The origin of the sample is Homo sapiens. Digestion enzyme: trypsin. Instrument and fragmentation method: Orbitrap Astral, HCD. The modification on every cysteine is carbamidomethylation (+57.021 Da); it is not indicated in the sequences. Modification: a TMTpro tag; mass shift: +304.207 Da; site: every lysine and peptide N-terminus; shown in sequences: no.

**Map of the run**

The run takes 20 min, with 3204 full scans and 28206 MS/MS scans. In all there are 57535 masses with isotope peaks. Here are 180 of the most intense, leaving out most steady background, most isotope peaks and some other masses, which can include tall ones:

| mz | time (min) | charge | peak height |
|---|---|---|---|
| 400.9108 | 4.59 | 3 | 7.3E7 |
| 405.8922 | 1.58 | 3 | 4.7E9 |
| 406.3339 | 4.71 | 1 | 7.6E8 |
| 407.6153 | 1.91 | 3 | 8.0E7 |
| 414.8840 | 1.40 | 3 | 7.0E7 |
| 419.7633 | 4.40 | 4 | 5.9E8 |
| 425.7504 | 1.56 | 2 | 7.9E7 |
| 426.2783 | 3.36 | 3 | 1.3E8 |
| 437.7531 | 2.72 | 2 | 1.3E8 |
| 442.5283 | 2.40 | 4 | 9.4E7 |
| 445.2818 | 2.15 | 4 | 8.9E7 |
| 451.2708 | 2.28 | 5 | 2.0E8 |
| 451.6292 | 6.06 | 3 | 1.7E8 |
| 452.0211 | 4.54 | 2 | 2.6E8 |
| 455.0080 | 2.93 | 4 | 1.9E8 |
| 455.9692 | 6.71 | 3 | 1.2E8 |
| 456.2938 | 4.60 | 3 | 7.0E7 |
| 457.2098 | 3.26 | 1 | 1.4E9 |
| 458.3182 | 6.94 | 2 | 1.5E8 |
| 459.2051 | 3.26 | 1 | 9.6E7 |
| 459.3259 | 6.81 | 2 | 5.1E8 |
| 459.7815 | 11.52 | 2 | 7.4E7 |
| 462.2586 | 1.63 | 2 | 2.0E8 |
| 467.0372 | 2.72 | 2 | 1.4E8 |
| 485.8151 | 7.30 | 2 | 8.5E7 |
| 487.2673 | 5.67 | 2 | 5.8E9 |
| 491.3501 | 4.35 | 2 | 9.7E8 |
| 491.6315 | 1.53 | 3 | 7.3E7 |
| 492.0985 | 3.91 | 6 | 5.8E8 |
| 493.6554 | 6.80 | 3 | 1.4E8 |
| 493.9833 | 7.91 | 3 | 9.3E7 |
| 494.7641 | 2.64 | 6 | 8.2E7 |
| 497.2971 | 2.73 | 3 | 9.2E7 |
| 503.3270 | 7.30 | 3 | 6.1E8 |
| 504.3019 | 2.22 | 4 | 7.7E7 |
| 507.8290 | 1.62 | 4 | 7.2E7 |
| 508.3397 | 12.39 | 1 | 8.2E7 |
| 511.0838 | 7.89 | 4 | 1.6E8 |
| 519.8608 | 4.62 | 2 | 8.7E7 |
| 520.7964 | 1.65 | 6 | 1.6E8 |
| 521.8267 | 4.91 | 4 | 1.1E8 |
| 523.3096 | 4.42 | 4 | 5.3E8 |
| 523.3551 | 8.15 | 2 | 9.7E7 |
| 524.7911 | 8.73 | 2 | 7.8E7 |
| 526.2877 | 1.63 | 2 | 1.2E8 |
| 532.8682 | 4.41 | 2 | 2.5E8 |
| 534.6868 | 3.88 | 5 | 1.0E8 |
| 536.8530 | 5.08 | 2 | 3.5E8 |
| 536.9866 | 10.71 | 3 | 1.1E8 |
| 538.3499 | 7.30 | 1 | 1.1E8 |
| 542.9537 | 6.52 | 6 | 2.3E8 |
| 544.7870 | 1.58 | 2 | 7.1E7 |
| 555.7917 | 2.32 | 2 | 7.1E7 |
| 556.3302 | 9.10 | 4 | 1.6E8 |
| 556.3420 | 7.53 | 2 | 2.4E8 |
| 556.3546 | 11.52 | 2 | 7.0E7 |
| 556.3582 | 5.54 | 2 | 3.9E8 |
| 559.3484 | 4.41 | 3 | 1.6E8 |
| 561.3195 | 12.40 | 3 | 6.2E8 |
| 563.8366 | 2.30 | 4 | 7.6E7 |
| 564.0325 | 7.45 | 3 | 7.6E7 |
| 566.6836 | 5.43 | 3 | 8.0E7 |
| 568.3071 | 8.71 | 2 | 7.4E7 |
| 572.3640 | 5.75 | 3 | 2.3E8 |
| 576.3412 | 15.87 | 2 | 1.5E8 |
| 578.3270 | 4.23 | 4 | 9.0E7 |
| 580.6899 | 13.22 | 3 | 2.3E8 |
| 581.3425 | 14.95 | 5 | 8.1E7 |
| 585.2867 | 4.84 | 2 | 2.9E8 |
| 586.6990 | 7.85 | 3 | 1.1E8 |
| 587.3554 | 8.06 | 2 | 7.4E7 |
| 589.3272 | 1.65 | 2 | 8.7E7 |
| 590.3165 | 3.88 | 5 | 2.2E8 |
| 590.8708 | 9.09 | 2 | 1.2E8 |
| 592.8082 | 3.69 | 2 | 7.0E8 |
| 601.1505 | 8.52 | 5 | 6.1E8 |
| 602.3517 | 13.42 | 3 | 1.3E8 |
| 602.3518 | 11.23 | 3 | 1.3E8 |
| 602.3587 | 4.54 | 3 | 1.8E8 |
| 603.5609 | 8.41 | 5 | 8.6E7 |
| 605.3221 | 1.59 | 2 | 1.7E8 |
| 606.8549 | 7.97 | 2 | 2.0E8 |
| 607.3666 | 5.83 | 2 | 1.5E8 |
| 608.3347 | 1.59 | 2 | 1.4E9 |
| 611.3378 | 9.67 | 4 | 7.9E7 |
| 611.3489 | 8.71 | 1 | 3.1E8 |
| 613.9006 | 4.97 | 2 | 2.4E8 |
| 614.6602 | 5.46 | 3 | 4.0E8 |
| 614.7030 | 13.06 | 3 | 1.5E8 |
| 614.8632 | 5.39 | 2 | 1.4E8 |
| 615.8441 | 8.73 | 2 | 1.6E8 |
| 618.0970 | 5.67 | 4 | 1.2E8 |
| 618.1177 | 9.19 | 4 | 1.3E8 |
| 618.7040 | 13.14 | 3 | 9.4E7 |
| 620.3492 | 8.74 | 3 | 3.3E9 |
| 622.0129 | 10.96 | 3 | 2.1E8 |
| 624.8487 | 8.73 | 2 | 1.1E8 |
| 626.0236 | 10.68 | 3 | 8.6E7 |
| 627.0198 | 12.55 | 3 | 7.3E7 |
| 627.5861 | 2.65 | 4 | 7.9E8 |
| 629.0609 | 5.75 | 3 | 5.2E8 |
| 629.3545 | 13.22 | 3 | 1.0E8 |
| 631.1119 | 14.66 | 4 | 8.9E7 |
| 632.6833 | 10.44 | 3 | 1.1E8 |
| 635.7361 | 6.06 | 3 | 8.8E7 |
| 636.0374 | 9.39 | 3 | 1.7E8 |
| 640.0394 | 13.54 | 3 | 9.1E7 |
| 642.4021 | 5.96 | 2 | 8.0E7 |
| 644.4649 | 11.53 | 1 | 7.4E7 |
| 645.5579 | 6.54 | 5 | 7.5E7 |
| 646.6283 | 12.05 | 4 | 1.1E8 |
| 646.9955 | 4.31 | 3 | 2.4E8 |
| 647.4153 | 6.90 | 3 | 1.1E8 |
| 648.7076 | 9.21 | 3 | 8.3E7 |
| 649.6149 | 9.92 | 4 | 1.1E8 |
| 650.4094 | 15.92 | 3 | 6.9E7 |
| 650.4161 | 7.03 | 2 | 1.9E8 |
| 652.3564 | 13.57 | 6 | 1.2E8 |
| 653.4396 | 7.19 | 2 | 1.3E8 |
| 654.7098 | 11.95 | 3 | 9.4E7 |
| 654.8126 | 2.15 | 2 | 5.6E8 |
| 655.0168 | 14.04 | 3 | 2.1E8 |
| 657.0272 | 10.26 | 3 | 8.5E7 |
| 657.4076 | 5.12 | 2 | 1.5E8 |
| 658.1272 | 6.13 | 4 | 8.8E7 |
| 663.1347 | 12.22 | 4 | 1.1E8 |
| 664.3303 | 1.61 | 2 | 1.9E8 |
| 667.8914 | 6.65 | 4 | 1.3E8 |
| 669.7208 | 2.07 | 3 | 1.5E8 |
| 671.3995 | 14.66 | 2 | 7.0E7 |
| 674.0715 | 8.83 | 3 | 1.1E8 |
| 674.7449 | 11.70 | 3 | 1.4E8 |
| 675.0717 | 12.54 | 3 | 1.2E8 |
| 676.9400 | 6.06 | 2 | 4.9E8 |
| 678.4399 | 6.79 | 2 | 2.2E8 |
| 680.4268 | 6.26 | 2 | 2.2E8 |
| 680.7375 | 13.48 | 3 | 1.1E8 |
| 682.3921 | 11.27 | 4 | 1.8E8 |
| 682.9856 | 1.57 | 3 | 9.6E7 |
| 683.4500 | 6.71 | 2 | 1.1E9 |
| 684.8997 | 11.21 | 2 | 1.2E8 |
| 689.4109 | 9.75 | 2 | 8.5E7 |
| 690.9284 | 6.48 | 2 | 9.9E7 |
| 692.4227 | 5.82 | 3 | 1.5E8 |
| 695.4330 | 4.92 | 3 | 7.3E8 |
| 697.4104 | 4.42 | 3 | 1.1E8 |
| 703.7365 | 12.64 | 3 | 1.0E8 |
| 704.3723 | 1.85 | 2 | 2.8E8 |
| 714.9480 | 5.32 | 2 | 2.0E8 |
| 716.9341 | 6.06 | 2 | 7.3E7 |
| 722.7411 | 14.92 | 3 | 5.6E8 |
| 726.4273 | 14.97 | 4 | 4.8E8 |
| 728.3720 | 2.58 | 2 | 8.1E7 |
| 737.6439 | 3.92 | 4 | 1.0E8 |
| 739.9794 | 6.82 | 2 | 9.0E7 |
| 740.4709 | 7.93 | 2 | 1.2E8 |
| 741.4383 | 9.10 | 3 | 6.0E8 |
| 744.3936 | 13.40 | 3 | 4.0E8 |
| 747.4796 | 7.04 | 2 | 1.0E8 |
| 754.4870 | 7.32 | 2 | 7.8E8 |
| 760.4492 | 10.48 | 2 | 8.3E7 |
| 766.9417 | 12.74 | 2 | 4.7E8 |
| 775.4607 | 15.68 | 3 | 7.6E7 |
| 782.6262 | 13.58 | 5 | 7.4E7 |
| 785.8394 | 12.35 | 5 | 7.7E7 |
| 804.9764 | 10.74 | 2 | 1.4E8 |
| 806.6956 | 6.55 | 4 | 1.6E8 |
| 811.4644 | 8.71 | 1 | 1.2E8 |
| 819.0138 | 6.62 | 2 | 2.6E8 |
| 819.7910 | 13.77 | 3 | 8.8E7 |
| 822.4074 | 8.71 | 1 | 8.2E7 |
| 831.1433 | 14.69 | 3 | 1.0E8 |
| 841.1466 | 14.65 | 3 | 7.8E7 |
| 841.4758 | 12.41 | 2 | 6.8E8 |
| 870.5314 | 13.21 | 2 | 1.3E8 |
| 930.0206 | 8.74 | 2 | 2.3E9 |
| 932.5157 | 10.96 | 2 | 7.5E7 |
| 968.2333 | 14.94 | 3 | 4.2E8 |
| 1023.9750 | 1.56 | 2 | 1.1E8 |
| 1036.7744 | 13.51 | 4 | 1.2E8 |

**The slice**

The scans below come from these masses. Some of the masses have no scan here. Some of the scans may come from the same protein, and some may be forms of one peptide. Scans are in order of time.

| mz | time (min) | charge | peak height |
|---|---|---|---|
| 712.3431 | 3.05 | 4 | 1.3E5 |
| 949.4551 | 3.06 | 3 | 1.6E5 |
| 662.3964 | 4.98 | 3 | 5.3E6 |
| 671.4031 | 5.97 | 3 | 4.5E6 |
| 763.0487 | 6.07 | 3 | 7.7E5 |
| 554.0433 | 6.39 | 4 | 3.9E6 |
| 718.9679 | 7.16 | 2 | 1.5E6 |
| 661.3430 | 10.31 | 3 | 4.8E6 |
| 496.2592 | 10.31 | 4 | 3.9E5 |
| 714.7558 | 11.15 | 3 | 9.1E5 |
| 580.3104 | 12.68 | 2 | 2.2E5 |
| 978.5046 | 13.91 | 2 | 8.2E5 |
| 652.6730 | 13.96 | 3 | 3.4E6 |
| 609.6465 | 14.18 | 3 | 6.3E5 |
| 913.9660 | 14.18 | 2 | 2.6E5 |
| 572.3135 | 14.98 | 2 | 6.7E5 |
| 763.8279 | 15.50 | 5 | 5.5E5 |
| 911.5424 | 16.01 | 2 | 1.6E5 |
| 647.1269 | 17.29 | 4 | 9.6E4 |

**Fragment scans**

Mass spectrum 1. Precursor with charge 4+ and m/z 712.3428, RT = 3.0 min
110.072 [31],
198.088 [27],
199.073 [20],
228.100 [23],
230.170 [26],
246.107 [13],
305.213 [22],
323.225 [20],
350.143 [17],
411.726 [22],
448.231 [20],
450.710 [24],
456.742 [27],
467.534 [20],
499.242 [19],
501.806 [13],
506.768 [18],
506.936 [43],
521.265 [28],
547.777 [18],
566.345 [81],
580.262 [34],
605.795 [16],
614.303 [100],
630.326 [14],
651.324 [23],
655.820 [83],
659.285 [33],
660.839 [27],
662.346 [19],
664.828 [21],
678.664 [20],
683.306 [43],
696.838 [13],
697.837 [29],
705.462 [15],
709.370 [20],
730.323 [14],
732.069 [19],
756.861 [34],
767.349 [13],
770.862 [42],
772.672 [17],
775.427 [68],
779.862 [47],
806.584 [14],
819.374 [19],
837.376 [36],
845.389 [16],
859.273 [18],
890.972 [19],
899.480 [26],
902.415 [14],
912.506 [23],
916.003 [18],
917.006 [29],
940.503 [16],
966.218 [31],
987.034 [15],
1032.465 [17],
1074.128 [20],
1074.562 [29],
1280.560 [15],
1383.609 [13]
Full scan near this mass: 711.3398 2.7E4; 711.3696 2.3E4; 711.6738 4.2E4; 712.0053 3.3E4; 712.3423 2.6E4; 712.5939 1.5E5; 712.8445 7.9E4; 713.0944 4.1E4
Call: DNQIHEADTTEDQSGTSFDK
Probability: 85%
Not ruled out: another sequence or form, probability 15%
Labelled peaks: 566.345 y2; 662.346 b3; 775.427 b4; 456.742 b5 2+; 521.265 b6 2+; 614.303 b8 2+; 664.828 b9 2+; 779.862 b11 2+; 837.376 b12 2+; 940.503 y6-H2O; 448.231 b5-NH3 2+; 547.777 b7-H2O 2+; 605.795 b8-NH3 2+; 655.820 b9-H2O 2+; 770.862 b11-H2O 2+; 246.107 internal-SGT; 110.072 imm H; 305.213 whole tag

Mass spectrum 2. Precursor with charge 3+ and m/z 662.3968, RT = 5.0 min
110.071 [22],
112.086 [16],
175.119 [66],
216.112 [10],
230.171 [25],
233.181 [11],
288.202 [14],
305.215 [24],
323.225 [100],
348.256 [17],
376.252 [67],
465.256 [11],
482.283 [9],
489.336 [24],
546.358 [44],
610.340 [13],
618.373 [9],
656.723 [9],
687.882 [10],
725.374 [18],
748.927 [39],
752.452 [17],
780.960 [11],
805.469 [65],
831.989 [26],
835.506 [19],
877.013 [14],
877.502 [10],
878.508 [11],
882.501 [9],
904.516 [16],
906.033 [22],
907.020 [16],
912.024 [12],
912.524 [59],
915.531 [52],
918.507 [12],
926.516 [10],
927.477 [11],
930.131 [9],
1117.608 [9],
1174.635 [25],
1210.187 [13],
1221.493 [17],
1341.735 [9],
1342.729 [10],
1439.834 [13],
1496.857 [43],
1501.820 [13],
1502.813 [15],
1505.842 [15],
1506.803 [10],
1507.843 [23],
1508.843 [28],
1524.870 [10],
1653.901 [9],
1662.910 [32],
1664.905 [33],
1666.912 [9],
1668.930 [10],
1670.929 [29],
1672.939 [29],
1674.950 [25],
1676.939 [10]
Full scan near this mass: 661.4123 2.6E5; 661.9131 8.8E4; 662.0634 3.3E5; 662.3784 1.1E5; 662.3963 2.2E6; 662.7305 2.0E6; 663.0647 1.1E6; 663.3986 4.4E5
Call: ALGLELRRLGPGCLR
Probability: 40%
Not ruled out: another sequence or form, probability 60%
Labelled peaks: 175.119 y1; 288.202 y2; 1439.834 y12; 1496.857 y13; 748.927 y13 2+; 805.469 y14 2+; 376.252 b1; 489.336 b2; 546.358 b3; 906.033 b14 2+; 348.256 a1; 656.723 precursor-NH3 3+; 112.086 imm R-NH3; 305.215 whole tag

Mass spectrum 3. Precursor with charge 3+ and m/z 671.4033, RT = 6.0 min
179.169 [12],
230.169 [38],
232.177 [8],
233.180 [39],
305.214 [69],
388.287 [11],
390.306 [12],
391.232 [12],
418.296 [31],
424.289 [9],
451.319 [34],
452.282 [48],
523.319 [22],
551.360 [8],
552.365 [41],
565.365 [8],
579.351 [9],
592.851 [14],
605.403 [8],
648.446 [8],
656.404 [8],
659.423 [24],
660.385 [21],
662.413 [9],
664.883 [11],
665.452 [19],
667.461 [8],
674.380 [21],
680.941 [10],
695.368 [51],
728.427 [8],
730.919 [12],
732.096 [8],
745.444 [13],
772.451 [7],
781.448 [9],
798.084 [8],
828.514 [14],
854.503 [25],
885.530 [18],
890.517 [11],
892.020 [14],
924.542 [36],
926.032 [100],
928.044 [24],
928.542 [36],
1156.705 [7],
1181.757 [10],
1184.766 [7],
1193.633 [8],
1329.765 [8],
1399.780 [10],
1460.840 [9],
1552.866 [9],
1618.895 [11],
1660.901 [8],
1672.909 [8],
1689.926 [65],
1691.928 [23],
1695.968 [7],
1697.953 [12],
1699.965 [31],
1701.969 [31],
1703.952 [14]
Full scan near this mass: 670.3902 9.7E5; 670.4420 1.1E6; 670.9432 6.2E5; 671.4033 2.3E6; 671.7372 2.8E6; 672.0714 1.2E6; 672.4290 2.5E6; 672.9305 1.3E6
Call: FAGDKGYLTK
Probability: 99%
Labelled peaks: 451.319 y1; 552.365 y2; 665.452 y3; 828.514 y4; 885.530 y5; 659.423 y6 2+; 745.444 y8 2+; 452.282 b1; 523.319 b2; 695.368 b4; 592.851 b6 2+; 674.380 b7 2+; 1460.840 b8; 730.919 b8 2+; 781.448 b9 2+; 772.451 b9-H2O 2+; 424.289 a1; 305.214 whole tag

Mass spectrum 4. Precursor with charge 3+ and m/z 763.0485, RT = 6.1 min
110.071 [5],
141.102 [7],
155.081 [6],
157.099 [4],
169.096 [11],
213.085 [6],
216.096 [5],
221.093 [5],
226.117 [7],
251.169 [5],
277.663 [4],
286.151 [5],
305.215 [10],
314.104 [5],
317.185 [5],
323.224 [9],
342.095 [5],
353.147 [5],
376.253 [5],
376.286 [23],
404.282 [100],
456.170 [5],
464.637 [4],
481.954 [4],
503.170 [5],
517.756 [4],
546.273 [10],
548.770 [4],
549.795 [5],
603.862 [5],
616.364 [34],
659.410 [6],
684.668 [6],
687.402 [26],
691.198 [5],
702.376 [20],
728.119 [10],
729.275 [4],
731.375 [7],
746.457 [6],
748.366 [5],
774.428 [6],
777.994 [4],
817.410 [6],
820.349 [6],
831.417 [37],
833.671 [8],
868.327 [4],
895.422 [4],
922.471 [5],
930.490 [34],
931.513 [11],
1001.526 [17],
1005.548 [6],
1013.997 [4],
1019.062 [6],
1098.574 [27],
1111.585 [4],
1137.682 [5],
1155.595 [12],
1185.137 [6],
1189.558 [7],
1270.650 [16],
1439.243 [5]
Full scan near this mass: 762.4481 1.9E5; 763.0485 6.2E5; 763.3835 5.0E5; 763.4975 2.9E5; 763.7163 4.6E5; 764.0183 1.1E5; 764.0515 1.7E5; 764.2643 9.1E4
Call: VPDASQDDGPAVERPSTEL
Probability: 99%
Labelled peaks: 546.273 y5; 702.376 y6; 831.417 y7; 930.490 y8; 1001.526 y9; 1098.574 y10; 549.795 y10 2+; 1155.595 y11; 404.282 b1; 616.364 b3; 687.402 b4; 774.428 b5; 1189.558 b9; 1013.997 b17 2+; 748.366 y14-H2O 2+; 376.286 a1; 141.102 internal-PA-CO; 155.081 internal-GP; 169.096 internal-PA; 213.085 internal-PD; 216.096 internal-SQ; 226.117 internal-GPA; 286.151 internal-ER; 305.215 whole tag

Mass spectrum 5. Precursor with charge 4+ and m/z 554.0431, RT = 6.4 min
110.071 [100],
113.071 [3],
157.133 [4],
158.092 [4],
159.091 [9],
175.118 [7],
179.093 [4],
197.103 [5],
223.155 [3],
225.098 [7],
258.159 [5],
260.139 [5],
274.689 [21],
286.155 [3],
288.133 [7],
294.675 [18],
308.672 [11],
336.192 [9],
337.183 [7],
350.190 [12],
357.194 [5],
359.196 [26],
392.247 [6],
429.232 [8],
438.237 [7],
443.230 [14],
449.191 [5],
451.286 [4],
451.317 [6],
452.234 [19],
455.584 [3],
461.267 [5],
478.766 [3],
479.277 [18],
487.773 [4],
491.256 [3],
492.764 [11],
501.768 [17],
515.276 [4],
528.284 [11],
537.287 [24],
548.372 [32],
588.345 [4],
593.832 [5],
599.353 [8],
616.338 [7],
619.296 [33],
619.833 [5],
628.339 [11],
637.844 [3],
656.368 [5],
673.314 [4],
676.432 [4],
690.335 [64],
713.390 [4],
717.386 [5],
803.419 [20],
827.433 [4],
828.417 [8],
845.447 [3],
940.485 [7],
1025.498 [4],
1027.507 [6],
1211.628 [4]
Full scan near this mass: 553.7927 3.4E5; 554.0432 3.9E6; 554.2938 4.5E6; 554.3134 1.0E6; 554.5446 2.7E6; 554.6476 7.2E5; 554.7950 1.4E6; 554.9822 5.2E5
Call: SSHTWVALSHIAGLCNR
Probability: 99%
Labelled peaks: 175.118 y1; 449.191 y3; 225.098 y3 2+; 619.296 y5; 690.335 y6; 803.419 y7; 940.485 y8; 1027.507 y9; 1211.628 y11; 392.247 b1; 479.277 b2; 616.338 b3; 308.672 b3 2+; 717.386 b4; 359.196 b4 2+; 452.234 b5 2+; 501.768 b6 2+; 537.287 b7 2+; 593.832 b8 2+; 158.092 y1-NH3; 673.314 y6-NH3; 461.267 b2-H2O; 350.190 b4-H2O 2+; 443.230 b5-H2O 2+; 492.764 b6-H2O 2+; 528.284 b7-H2O 2+; 628.339 b9-H2O 2+; 451.286 a2; 588.345 a3; 258.159 internal-WV-CO; 260.139 internal-TW-CO; 286.155 internal-WV; 288.133 internal-TW; 357.194 internal-WVA; 110.071 imm H; 159.091 imm W

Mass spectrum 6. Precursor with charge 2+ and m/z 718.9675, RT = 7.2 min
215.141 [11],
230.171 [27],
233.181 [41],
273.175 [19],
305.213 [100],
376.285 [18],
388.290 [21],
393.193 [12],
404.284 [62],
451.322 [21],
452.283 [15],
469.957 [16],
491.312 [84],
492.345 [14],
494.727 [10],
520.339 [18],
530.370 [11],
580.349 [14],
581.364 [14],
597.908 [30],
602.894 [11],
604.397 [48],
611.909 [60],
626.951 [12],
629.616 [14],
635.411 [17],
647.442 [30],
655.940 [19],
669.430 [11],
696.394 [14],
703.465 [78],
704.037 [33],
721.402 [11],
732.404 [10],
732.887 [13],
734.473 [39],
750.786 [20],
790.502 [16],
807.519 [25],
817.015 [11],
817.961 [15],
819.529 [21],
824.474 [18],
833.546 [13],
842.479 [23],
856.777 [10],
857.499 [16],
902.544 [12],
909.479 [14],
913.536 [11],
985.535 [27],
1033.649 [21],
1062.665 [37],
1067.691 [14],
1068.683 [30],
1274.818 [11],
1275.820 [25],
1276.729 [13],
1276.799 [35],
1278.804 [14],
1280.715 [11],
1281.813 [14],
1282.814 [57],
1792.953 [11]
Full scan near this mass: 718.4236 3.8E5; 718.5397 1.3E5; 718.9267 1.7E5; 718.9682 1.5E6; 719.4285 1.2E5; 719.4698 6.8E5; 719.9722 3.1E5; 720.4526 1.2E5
Call: VSIVSKPV
Probability: 99%
Labelled peaks: 215.141 y2; 647.442 y3; 734.473 y4; 833.546 y5; 1033.649 y7; 404.284 b1; 491.312 b2; 604.397 b3; 703.465 b4; 790.502 b5; 611.909 b6 2+; 602.894 b6-H2O 2+; 376.285 a1; 305.213 whole tag

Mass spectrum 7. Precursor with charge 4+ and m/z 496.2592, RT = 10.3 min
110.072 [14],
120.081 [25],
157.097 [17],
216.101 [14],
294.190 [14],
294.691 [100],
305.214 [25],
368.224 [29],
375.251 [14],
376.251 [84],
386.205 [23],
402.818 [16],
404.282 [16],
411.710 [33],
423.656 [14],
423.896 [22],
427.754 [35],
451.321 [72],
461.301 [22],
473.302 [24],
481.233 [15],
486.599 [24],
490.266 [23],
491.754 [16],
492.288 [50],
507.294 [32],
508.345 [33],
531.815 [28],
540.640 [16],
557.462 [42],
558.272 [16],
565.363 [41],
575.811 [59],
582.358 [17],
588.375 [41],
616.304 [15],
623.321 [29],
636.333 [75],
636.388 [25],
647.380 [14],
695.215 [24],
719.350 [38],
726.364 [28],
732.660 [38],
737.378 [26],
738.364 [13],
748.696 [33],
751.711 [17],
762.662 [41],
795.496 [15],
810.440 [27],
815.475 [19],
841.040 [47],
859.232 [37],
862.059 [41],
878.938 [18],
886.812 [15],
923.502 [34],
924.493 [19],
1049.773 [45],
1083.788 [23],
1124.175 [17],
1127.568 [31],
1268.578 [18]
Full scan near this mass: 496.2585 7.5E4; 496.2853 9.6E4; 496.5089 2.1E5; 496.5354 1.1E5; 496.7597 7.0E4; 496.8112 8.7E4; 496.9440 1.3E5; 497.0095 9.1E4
Call: AMETMMFTFHK
Probability: 99%
Labelled peaks: 451.321 y1; 588.375 y2; 294.691 y2 2+; 368.224 y3 2+; 492.288 y5 2+; 623.321 y7 2+; 738.364 y9 2+; 376.251 b1; 507.294 b2; 636.333 b3; 737.378 b4; 491.754 precursor-H2O 4+; 110.072 imm H; 120.081 imm F; 305.214 whole tag

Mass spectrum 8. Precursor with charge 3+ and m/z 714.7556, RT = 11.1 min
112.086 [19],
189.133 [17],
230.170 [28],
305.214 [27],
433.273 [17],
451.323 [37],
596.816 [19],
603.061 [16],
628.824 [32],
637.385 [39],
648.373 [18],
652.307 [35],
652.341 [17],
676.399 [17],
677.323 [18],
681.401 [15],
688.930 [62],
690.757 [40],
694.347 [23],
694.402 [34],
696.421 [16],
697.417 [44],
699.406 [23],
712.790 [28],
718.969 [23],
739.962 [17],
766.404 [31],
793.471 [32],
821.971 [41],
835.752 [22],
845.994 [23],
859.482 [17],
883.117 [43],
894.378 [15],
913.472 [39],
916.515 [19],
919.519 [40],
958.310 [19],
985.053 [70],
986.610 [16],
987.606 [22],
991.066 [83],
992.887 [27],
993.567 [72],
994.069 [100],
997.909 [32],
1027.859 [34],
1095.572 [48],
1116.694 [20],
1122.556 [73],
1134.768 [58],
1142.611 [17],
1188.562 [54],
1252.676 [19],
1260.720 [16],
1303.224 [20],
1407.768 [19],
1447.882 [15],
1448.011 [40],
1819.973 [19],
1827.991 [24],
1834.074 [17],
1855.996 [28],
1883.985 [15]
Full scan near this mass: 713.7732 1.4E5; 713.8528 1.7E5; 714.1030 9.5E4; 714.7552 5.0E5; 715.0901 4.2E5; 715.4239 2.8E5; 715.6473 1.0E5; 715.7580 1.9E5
Call: FAQDFLIRPIGEK
Probability: 90%
Labelled peaks: 451.323 y1; 637.385 y3; 1116.694 y7; 688.930 y9 2+; 845.994 y12 2+; 766.404 b4; 913.472 b5; 648.373 b8 2+; 986.610 y6-NH3; 112.086 imm R-NH3; 305.214 whole tag

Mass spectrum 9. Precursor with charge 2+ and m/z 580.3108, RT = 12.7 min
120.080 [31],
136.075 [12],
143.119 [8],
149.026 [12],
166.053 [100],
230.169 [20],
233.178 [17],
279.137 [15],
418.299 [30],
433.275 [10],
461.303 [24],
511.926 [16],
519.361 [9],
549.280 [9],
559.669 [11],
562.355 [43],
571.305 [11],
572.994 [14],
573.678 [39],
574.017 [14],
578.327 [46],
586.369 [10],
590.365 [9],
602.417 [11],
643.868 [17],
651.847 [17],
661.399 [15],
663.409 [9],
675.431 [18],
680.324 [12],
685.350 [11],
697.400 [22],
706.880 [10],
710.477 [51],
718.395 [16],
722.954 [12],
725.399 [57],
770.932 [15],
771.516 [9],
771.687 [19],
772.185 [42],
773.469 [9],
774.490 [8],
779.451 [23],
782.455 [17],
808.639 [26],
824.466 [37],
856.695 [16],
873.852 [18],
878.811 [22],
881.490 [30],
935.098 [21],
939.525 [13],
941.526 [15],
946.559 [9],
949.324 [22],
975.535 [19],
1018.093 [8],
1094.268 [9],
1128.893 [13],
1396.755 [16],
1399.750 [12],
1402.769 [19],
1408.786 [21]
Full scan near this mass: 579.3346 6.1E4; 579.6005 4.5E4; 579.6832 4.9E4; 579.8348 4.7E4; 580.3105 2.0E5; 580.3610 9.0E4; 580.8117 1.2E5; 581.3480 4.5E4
Call: LCFVGLM(ox)
Probability: 99%
Labelled peaks: 166.053 y1; 279.137 y2; 418.299 b1; 578.327 b2; 725.399 b3; 824.466 b4; 881.490 b5; 697.400 a3; 571.305 precursor-H2O 2+; 120.080 imm F

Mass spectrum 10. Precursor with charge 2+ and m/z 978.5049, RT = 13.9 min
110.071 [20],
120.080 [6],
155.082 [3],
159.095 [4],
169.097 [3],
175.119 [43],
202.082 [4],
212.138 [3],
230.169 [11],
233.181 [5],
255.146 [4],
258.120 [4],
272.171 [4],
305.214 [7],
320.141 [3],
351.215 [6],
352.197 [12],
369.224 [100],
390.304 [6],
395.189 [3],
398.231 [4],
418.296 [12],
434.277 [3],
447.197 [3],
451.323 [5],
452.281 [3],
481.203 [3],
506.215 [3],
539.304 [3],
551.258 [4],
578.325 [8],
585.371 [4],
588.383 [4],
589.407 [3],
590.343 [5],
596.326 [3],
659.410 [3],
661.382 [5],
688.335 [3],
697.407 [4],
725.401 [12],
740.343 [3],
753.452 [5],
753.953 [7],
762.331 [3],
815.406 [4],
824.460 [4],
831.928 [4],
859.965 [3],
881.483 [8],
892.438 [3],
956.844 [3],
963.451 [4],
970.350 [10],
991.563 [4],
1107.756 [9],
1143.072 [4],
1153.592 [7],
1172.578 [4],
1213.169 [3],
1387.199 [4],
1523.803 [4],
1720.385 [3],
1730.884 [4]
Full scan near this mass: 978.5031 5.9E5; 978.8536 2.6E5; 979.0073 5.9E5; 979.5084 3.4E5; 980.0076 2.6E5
Compared with scan 9, this peptide measures about 796.39 Da heavier. Recurring here: scan 9's b1, b2, b3, b4 and b5.
Call: LCFVGLM(ox)SMIDPPR
Probability: 95%
Labelled peaks: 175.119 y1; 272.171 y2; 369.224 y3; 815.406 y7; 418.296 b1; 578.325 b2; 725.401 b3; 824.460 b4; 881.483 b5; 255.146 y2-NH3; 351.215 y3-H2O; 352.197 y3-NH3; 390.304 a1; 697.407 a3; 120.080 imm F; 305.214 whole tag

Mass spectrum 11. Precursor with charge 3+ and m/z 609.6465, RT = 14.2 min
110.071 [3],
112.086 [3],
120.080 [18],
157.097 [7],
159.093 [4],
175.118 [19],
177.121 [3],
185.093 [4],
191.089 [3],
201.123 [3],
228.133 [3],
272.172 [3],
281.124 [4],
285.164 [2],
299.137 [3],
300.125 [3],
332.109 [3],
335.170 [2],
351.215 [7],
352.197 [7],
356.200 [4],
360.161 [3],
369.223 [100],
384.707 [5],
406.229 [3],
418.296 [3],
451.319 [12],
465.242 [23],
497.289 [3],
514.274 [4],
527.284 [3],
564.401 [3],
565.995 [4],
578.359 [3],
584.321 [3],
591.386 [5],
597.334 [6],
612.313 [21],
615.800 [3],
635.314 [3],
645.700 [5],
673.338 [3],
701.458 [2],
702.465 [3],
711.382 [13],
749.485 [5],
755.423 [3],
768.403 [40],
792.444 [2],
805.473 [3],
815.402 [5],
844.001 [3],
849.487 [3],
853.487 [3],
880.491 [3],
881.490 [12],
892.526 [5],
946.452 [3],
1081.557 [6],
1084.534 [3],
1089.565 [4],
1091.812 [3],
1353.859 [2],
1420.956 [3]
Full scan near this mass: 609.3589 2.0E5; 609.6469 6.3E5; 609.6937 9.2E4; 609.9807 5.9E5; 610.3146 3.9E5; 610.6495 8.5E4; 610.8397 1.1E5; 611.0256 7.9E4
Compared with scan 10, the neutral mass is about 129.08 Da lighter. Shared peaks include that scan's y1, y2, y3 and y7.
Call: CFVGLMSMIDPPR
Probability: 99%
Labelled peaks: 175.118 y1; 272.172 y2; 369.223 y3; 597.334 y5; 815.402 y7; 946.452 y8; 465.242 b1; 612.313 b2; 711.382 b3; 768.403 b4; 881.490 b5; 351.215 y3-H2O; 352.197 y3-NH3; 673.338 y12-NH3 2+; 1081.557 b7-H2O; 584.321 a2; 853.487 a5; 157.097 internal-VG; 360.161 internal-MID; 112.086 imm R-NH3; 120.080 imm F

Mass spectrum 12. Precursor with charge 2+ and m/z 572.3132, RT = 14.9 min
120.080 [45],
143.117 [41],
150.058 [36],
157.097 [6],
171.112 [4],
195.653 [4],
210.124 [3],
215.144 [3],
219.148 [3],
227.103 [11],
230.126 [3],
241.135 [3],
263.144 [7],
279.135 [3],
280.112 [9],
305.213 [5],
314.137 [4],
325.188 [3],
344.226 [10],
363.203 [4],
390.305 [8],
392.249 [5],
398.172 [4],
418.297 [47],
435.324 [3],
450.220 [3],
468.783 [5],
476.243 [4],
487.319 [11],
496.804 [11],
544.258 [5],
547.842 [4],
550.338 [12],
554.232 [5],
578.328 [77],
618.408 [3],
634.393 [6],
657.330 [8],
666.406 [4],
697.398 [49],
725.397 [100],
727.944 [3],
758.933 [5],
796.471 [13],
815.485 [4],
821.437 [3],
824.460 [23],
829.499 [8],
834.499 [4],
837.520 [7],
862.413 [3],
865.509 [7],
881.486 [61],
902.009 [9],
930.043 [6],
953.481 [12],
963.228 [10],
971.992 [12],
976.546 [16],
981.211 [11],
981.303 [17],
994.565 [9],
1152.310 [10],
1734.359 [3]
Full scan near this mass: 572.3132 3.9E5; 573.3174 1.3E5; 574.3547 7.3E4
Compared with scan 9, the neutral mass is about 16.00 Da lighter. Recurring here: scan 9's b1, b2, b3, b4 and b5. Moved by the same mass: scan 9's y1 to 150.058, y2 to 263.144.
Call: LCFVGLM
Probability: 98%
Labelled peaks: 150.058 y1; 263.144 y2; 418.297 b1; 578.328 b2; 725.397 b3; 824.460 b4; 881.486 b5; 994.565 b6; 390.305 a1; 550.338 a2; 697.398 a3; 796.471 a4; 143.117 internal-GL-CO; 157.097 internal-VG; 171.112 internal-GL; 120.080 imm F; 305.213 whole tag

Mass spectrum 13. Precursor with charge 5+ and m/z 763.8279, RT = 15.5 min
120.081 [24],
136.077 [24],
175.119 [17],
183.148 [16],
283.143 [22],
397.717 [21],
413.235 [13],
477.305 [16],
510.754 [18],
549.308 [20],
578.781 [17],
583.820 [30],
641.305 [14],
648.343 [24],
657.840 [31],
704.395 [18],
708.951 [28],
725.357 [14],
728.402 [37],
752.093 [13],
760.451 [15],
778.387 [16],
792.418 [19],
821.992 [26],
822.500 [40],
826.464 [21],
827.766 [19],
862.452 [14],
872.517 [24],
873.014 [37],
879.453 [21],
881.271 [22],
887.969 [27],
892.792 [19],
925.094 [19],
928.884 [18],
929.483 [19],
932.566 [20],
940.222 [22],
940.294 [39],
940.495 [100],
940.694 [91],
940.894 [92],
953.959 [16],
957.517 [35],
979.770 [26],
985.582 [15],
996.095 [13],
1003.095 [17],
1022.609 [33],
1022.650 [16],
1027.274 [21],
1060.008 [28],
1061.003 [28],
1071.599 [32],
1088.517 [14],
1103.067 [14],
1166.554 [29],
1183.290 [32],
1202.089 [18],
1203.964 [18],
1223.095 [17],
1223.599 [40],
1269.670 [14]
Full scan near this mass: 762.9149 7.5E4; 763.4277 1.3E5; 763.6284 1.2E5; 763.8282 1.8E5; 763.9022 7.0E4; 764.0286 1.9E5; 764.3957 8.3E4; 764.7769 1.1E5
Call: ATWESNYFGVPLTTVVTPEKPIPIFIER via the M+2 peak
Probability: 65%
Not ruled out: another sequence or form, probability 35%
Labelled peaks: 175.119 y1; 708.951 y9 2+; 821.992 y11 2+; 872.517 y12 2+; 940.894 y22 3+; 477.305 b2; 792.418 b4; 879.453 b5; 120.081 imm F; 136.077 imm Y; 822.500 y11 2+ M+1; 873.014 y12 2+ M+1

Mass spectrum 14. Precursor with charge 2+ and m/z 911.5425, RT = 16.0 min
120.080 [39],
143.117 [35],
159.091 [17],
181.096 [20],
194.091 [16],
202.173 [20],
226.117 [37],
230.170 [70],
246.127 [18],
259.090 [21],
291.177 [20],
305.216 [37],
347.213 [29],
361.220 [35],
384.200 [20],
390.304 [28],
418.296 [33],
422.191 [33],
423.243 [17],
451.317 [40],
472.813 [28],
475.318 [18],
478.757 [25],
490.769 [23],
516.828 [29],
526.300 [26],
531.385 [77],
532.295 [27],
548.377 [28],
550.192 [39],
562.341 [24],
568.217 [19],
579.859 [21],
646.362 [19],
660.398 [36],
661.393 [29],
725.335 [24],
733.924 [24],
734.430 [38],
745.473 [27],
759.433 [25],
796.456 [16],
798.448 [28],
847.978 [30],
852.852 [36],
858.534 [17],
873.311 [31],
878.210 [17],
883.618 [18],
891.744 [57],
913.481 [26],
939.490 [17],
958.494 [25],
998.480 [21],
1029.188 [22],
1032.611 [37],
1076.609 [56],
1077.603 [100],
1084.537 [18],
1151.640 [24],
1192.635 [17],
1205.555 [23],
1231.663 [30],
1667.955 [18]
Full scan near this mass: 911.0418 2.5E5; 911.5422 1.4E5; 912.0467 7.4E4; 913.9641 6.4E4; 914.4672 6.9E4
Call: LLVDGFLLGIDVSR via the M+1 peak
Probability: 75%
Not ruled out: another sequence or form, probability 25%
Labelled peaks: 361.220 y3; 646.362 y6; 759.433 y7; 1076.609 y10; 418.296 b1; 531.385 b2; 745.473 b4; 390.304 a1; 120.080 imm F; 305.216 whole tag; 1077.603 y10 M+1

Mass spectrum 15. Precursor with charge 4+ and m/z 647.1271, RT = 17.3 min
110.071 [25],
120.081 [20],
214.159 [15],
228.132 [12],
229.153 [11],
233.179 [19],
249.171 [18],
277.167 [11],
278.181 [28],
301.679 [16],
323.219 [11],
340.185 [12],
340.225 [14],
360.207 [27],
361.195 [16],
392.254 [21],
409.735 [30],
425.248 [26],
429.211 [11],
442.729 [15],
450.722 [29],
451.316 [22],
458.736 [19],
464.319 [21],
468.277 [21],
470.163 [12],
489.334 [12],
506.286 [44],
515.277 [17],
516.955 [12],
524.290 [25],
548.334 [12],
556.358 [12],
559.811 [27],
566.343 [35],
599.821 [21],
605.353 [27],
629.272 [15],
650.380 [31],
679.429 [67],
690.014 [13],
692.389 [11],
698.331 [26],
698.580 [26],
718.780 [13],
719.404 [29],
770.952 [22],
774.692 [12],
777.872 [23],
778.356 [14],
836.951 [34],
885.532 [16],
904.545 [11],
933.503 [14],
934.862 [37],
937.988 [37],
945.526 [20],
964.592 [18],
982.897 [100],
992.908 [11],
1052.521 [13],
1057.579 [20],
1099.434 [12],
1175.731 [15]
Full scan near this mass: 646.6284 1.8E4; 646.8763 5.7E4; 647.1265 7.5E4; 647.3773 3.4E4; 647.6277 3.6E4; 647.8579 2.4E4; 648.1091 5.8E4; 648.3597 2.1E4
Call: SNVNVDLAFSTLVQLIDK via the M+1 peak
Probability: 85%
Not ruled out: another sequence or form, probability 15%
Labelled peaks: 451.316 y1; 566.343 y2; 679.429 y3; 340.225 y3 2+; 392.254 b1; 506.286 b2; 605.353 b3; 719.404 b4; 933.503 b6; 548.334 y2-H2O; 120.081 imm F

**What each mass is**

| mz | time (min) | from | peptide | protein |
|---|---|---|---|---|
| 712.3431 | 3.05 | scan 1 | DNQIHEADTTEDQSGTSFDK | ATP1A3 |
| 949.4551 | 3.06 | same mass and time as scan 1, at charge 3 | DNQIHEADTTEDQSGTSFDK | ATP1A3 |
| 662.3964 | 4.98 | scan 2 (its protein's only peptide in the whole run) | ALGLELRRLGPGCLR (only a guess) | PCDHAC2, if the peptide is right (rests on one peptide) |
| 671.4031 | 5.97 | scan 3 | FAGDKGYLTK | S100A10 |
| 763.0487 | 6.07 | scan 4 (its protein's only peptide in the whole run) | VPDASQDDGPAVERPSTEL | PTGS1 (rests on one peptide) |
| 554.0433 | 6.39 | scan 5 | SSHTWVALSHIAGLCNR | ATP1A3 |
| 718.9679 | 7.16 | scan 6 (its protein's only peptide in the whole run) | VSIVSKPV | ARHGAP35 (rests on one peptide) |
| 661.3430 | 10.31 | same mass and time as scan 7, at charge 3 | AMETMMFTFHK | S100A10 |
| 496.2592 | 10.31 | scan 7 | AMETMMFTFHK | S100A10 |
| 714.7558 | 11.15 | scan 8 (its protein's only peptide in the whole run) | FAQDFLIRPIGEK | AS3MT (rests on one peptide) |
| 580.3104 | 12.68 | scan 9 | LCFVGLM(ox) | ATP1A3 (or a close relative) |
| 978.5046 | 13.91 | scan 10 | LCFVGLM(ox)SMIDPPR | ATP1A3 (or a close relative) |
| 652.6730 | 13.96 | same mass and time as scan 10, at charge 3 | LCFVGLM(ox)SMIDPPR | ATP1A3 (or a close relative) |
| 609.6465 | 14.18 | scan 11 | CFVGLMSMIDPPR | ATP1A3 (or a close relative) |
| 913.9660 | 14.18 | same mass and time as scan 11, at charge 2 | CFVGLMSMIDPPR | ATP1A3 (or a close relative) |
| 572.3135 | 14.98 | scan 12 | LCFVGLM | ATP1A3 (or a close relative) |
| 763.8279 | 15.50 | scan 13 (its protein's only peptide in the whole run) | ATWESNYFGVPLTTVVTPEKPIPIFIER via the M+2 peak (uncertain) | ARHGAP35, if the peptide is right (rests on one peptide) |
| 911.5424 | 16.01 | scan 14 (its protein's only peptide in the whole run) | LLVDGFLLGIDVSR via the M+1 peak (uncertain) | ARHGAP35, if the peptide is right (rests on one peptide) |
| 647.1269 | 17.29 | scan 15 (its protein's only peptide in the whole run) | SNVNVDLAFSTLVQLIDK via the M+1 peak | ARHGAP35 (rests on one peptide) |

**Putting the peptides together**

- Scans 1, 5, 9, 10, 11 and 12: 5 peptides of Sodium/potassium-transporting ATPase subunit alpha-3 (ATP1A3, P13637). These scans cover residues 384-420 and 573-586 of its 1013 residues. 3 of the peptides could also come from a close relative.
- Scans 3 and 7: 2 peptides of Protein S100-A10 (S100A10, P60903). These scans cover residues 8-28 of its 97 residues.
- Scans 6 and 15: 2 peptides of Rho GTPase-activating protein 35 (ARHGAP35, Q9NRY4). These scans cover residues 232-249 and 1149-1156 of its 1499 residues. Scans 13 and 14 may belong here too.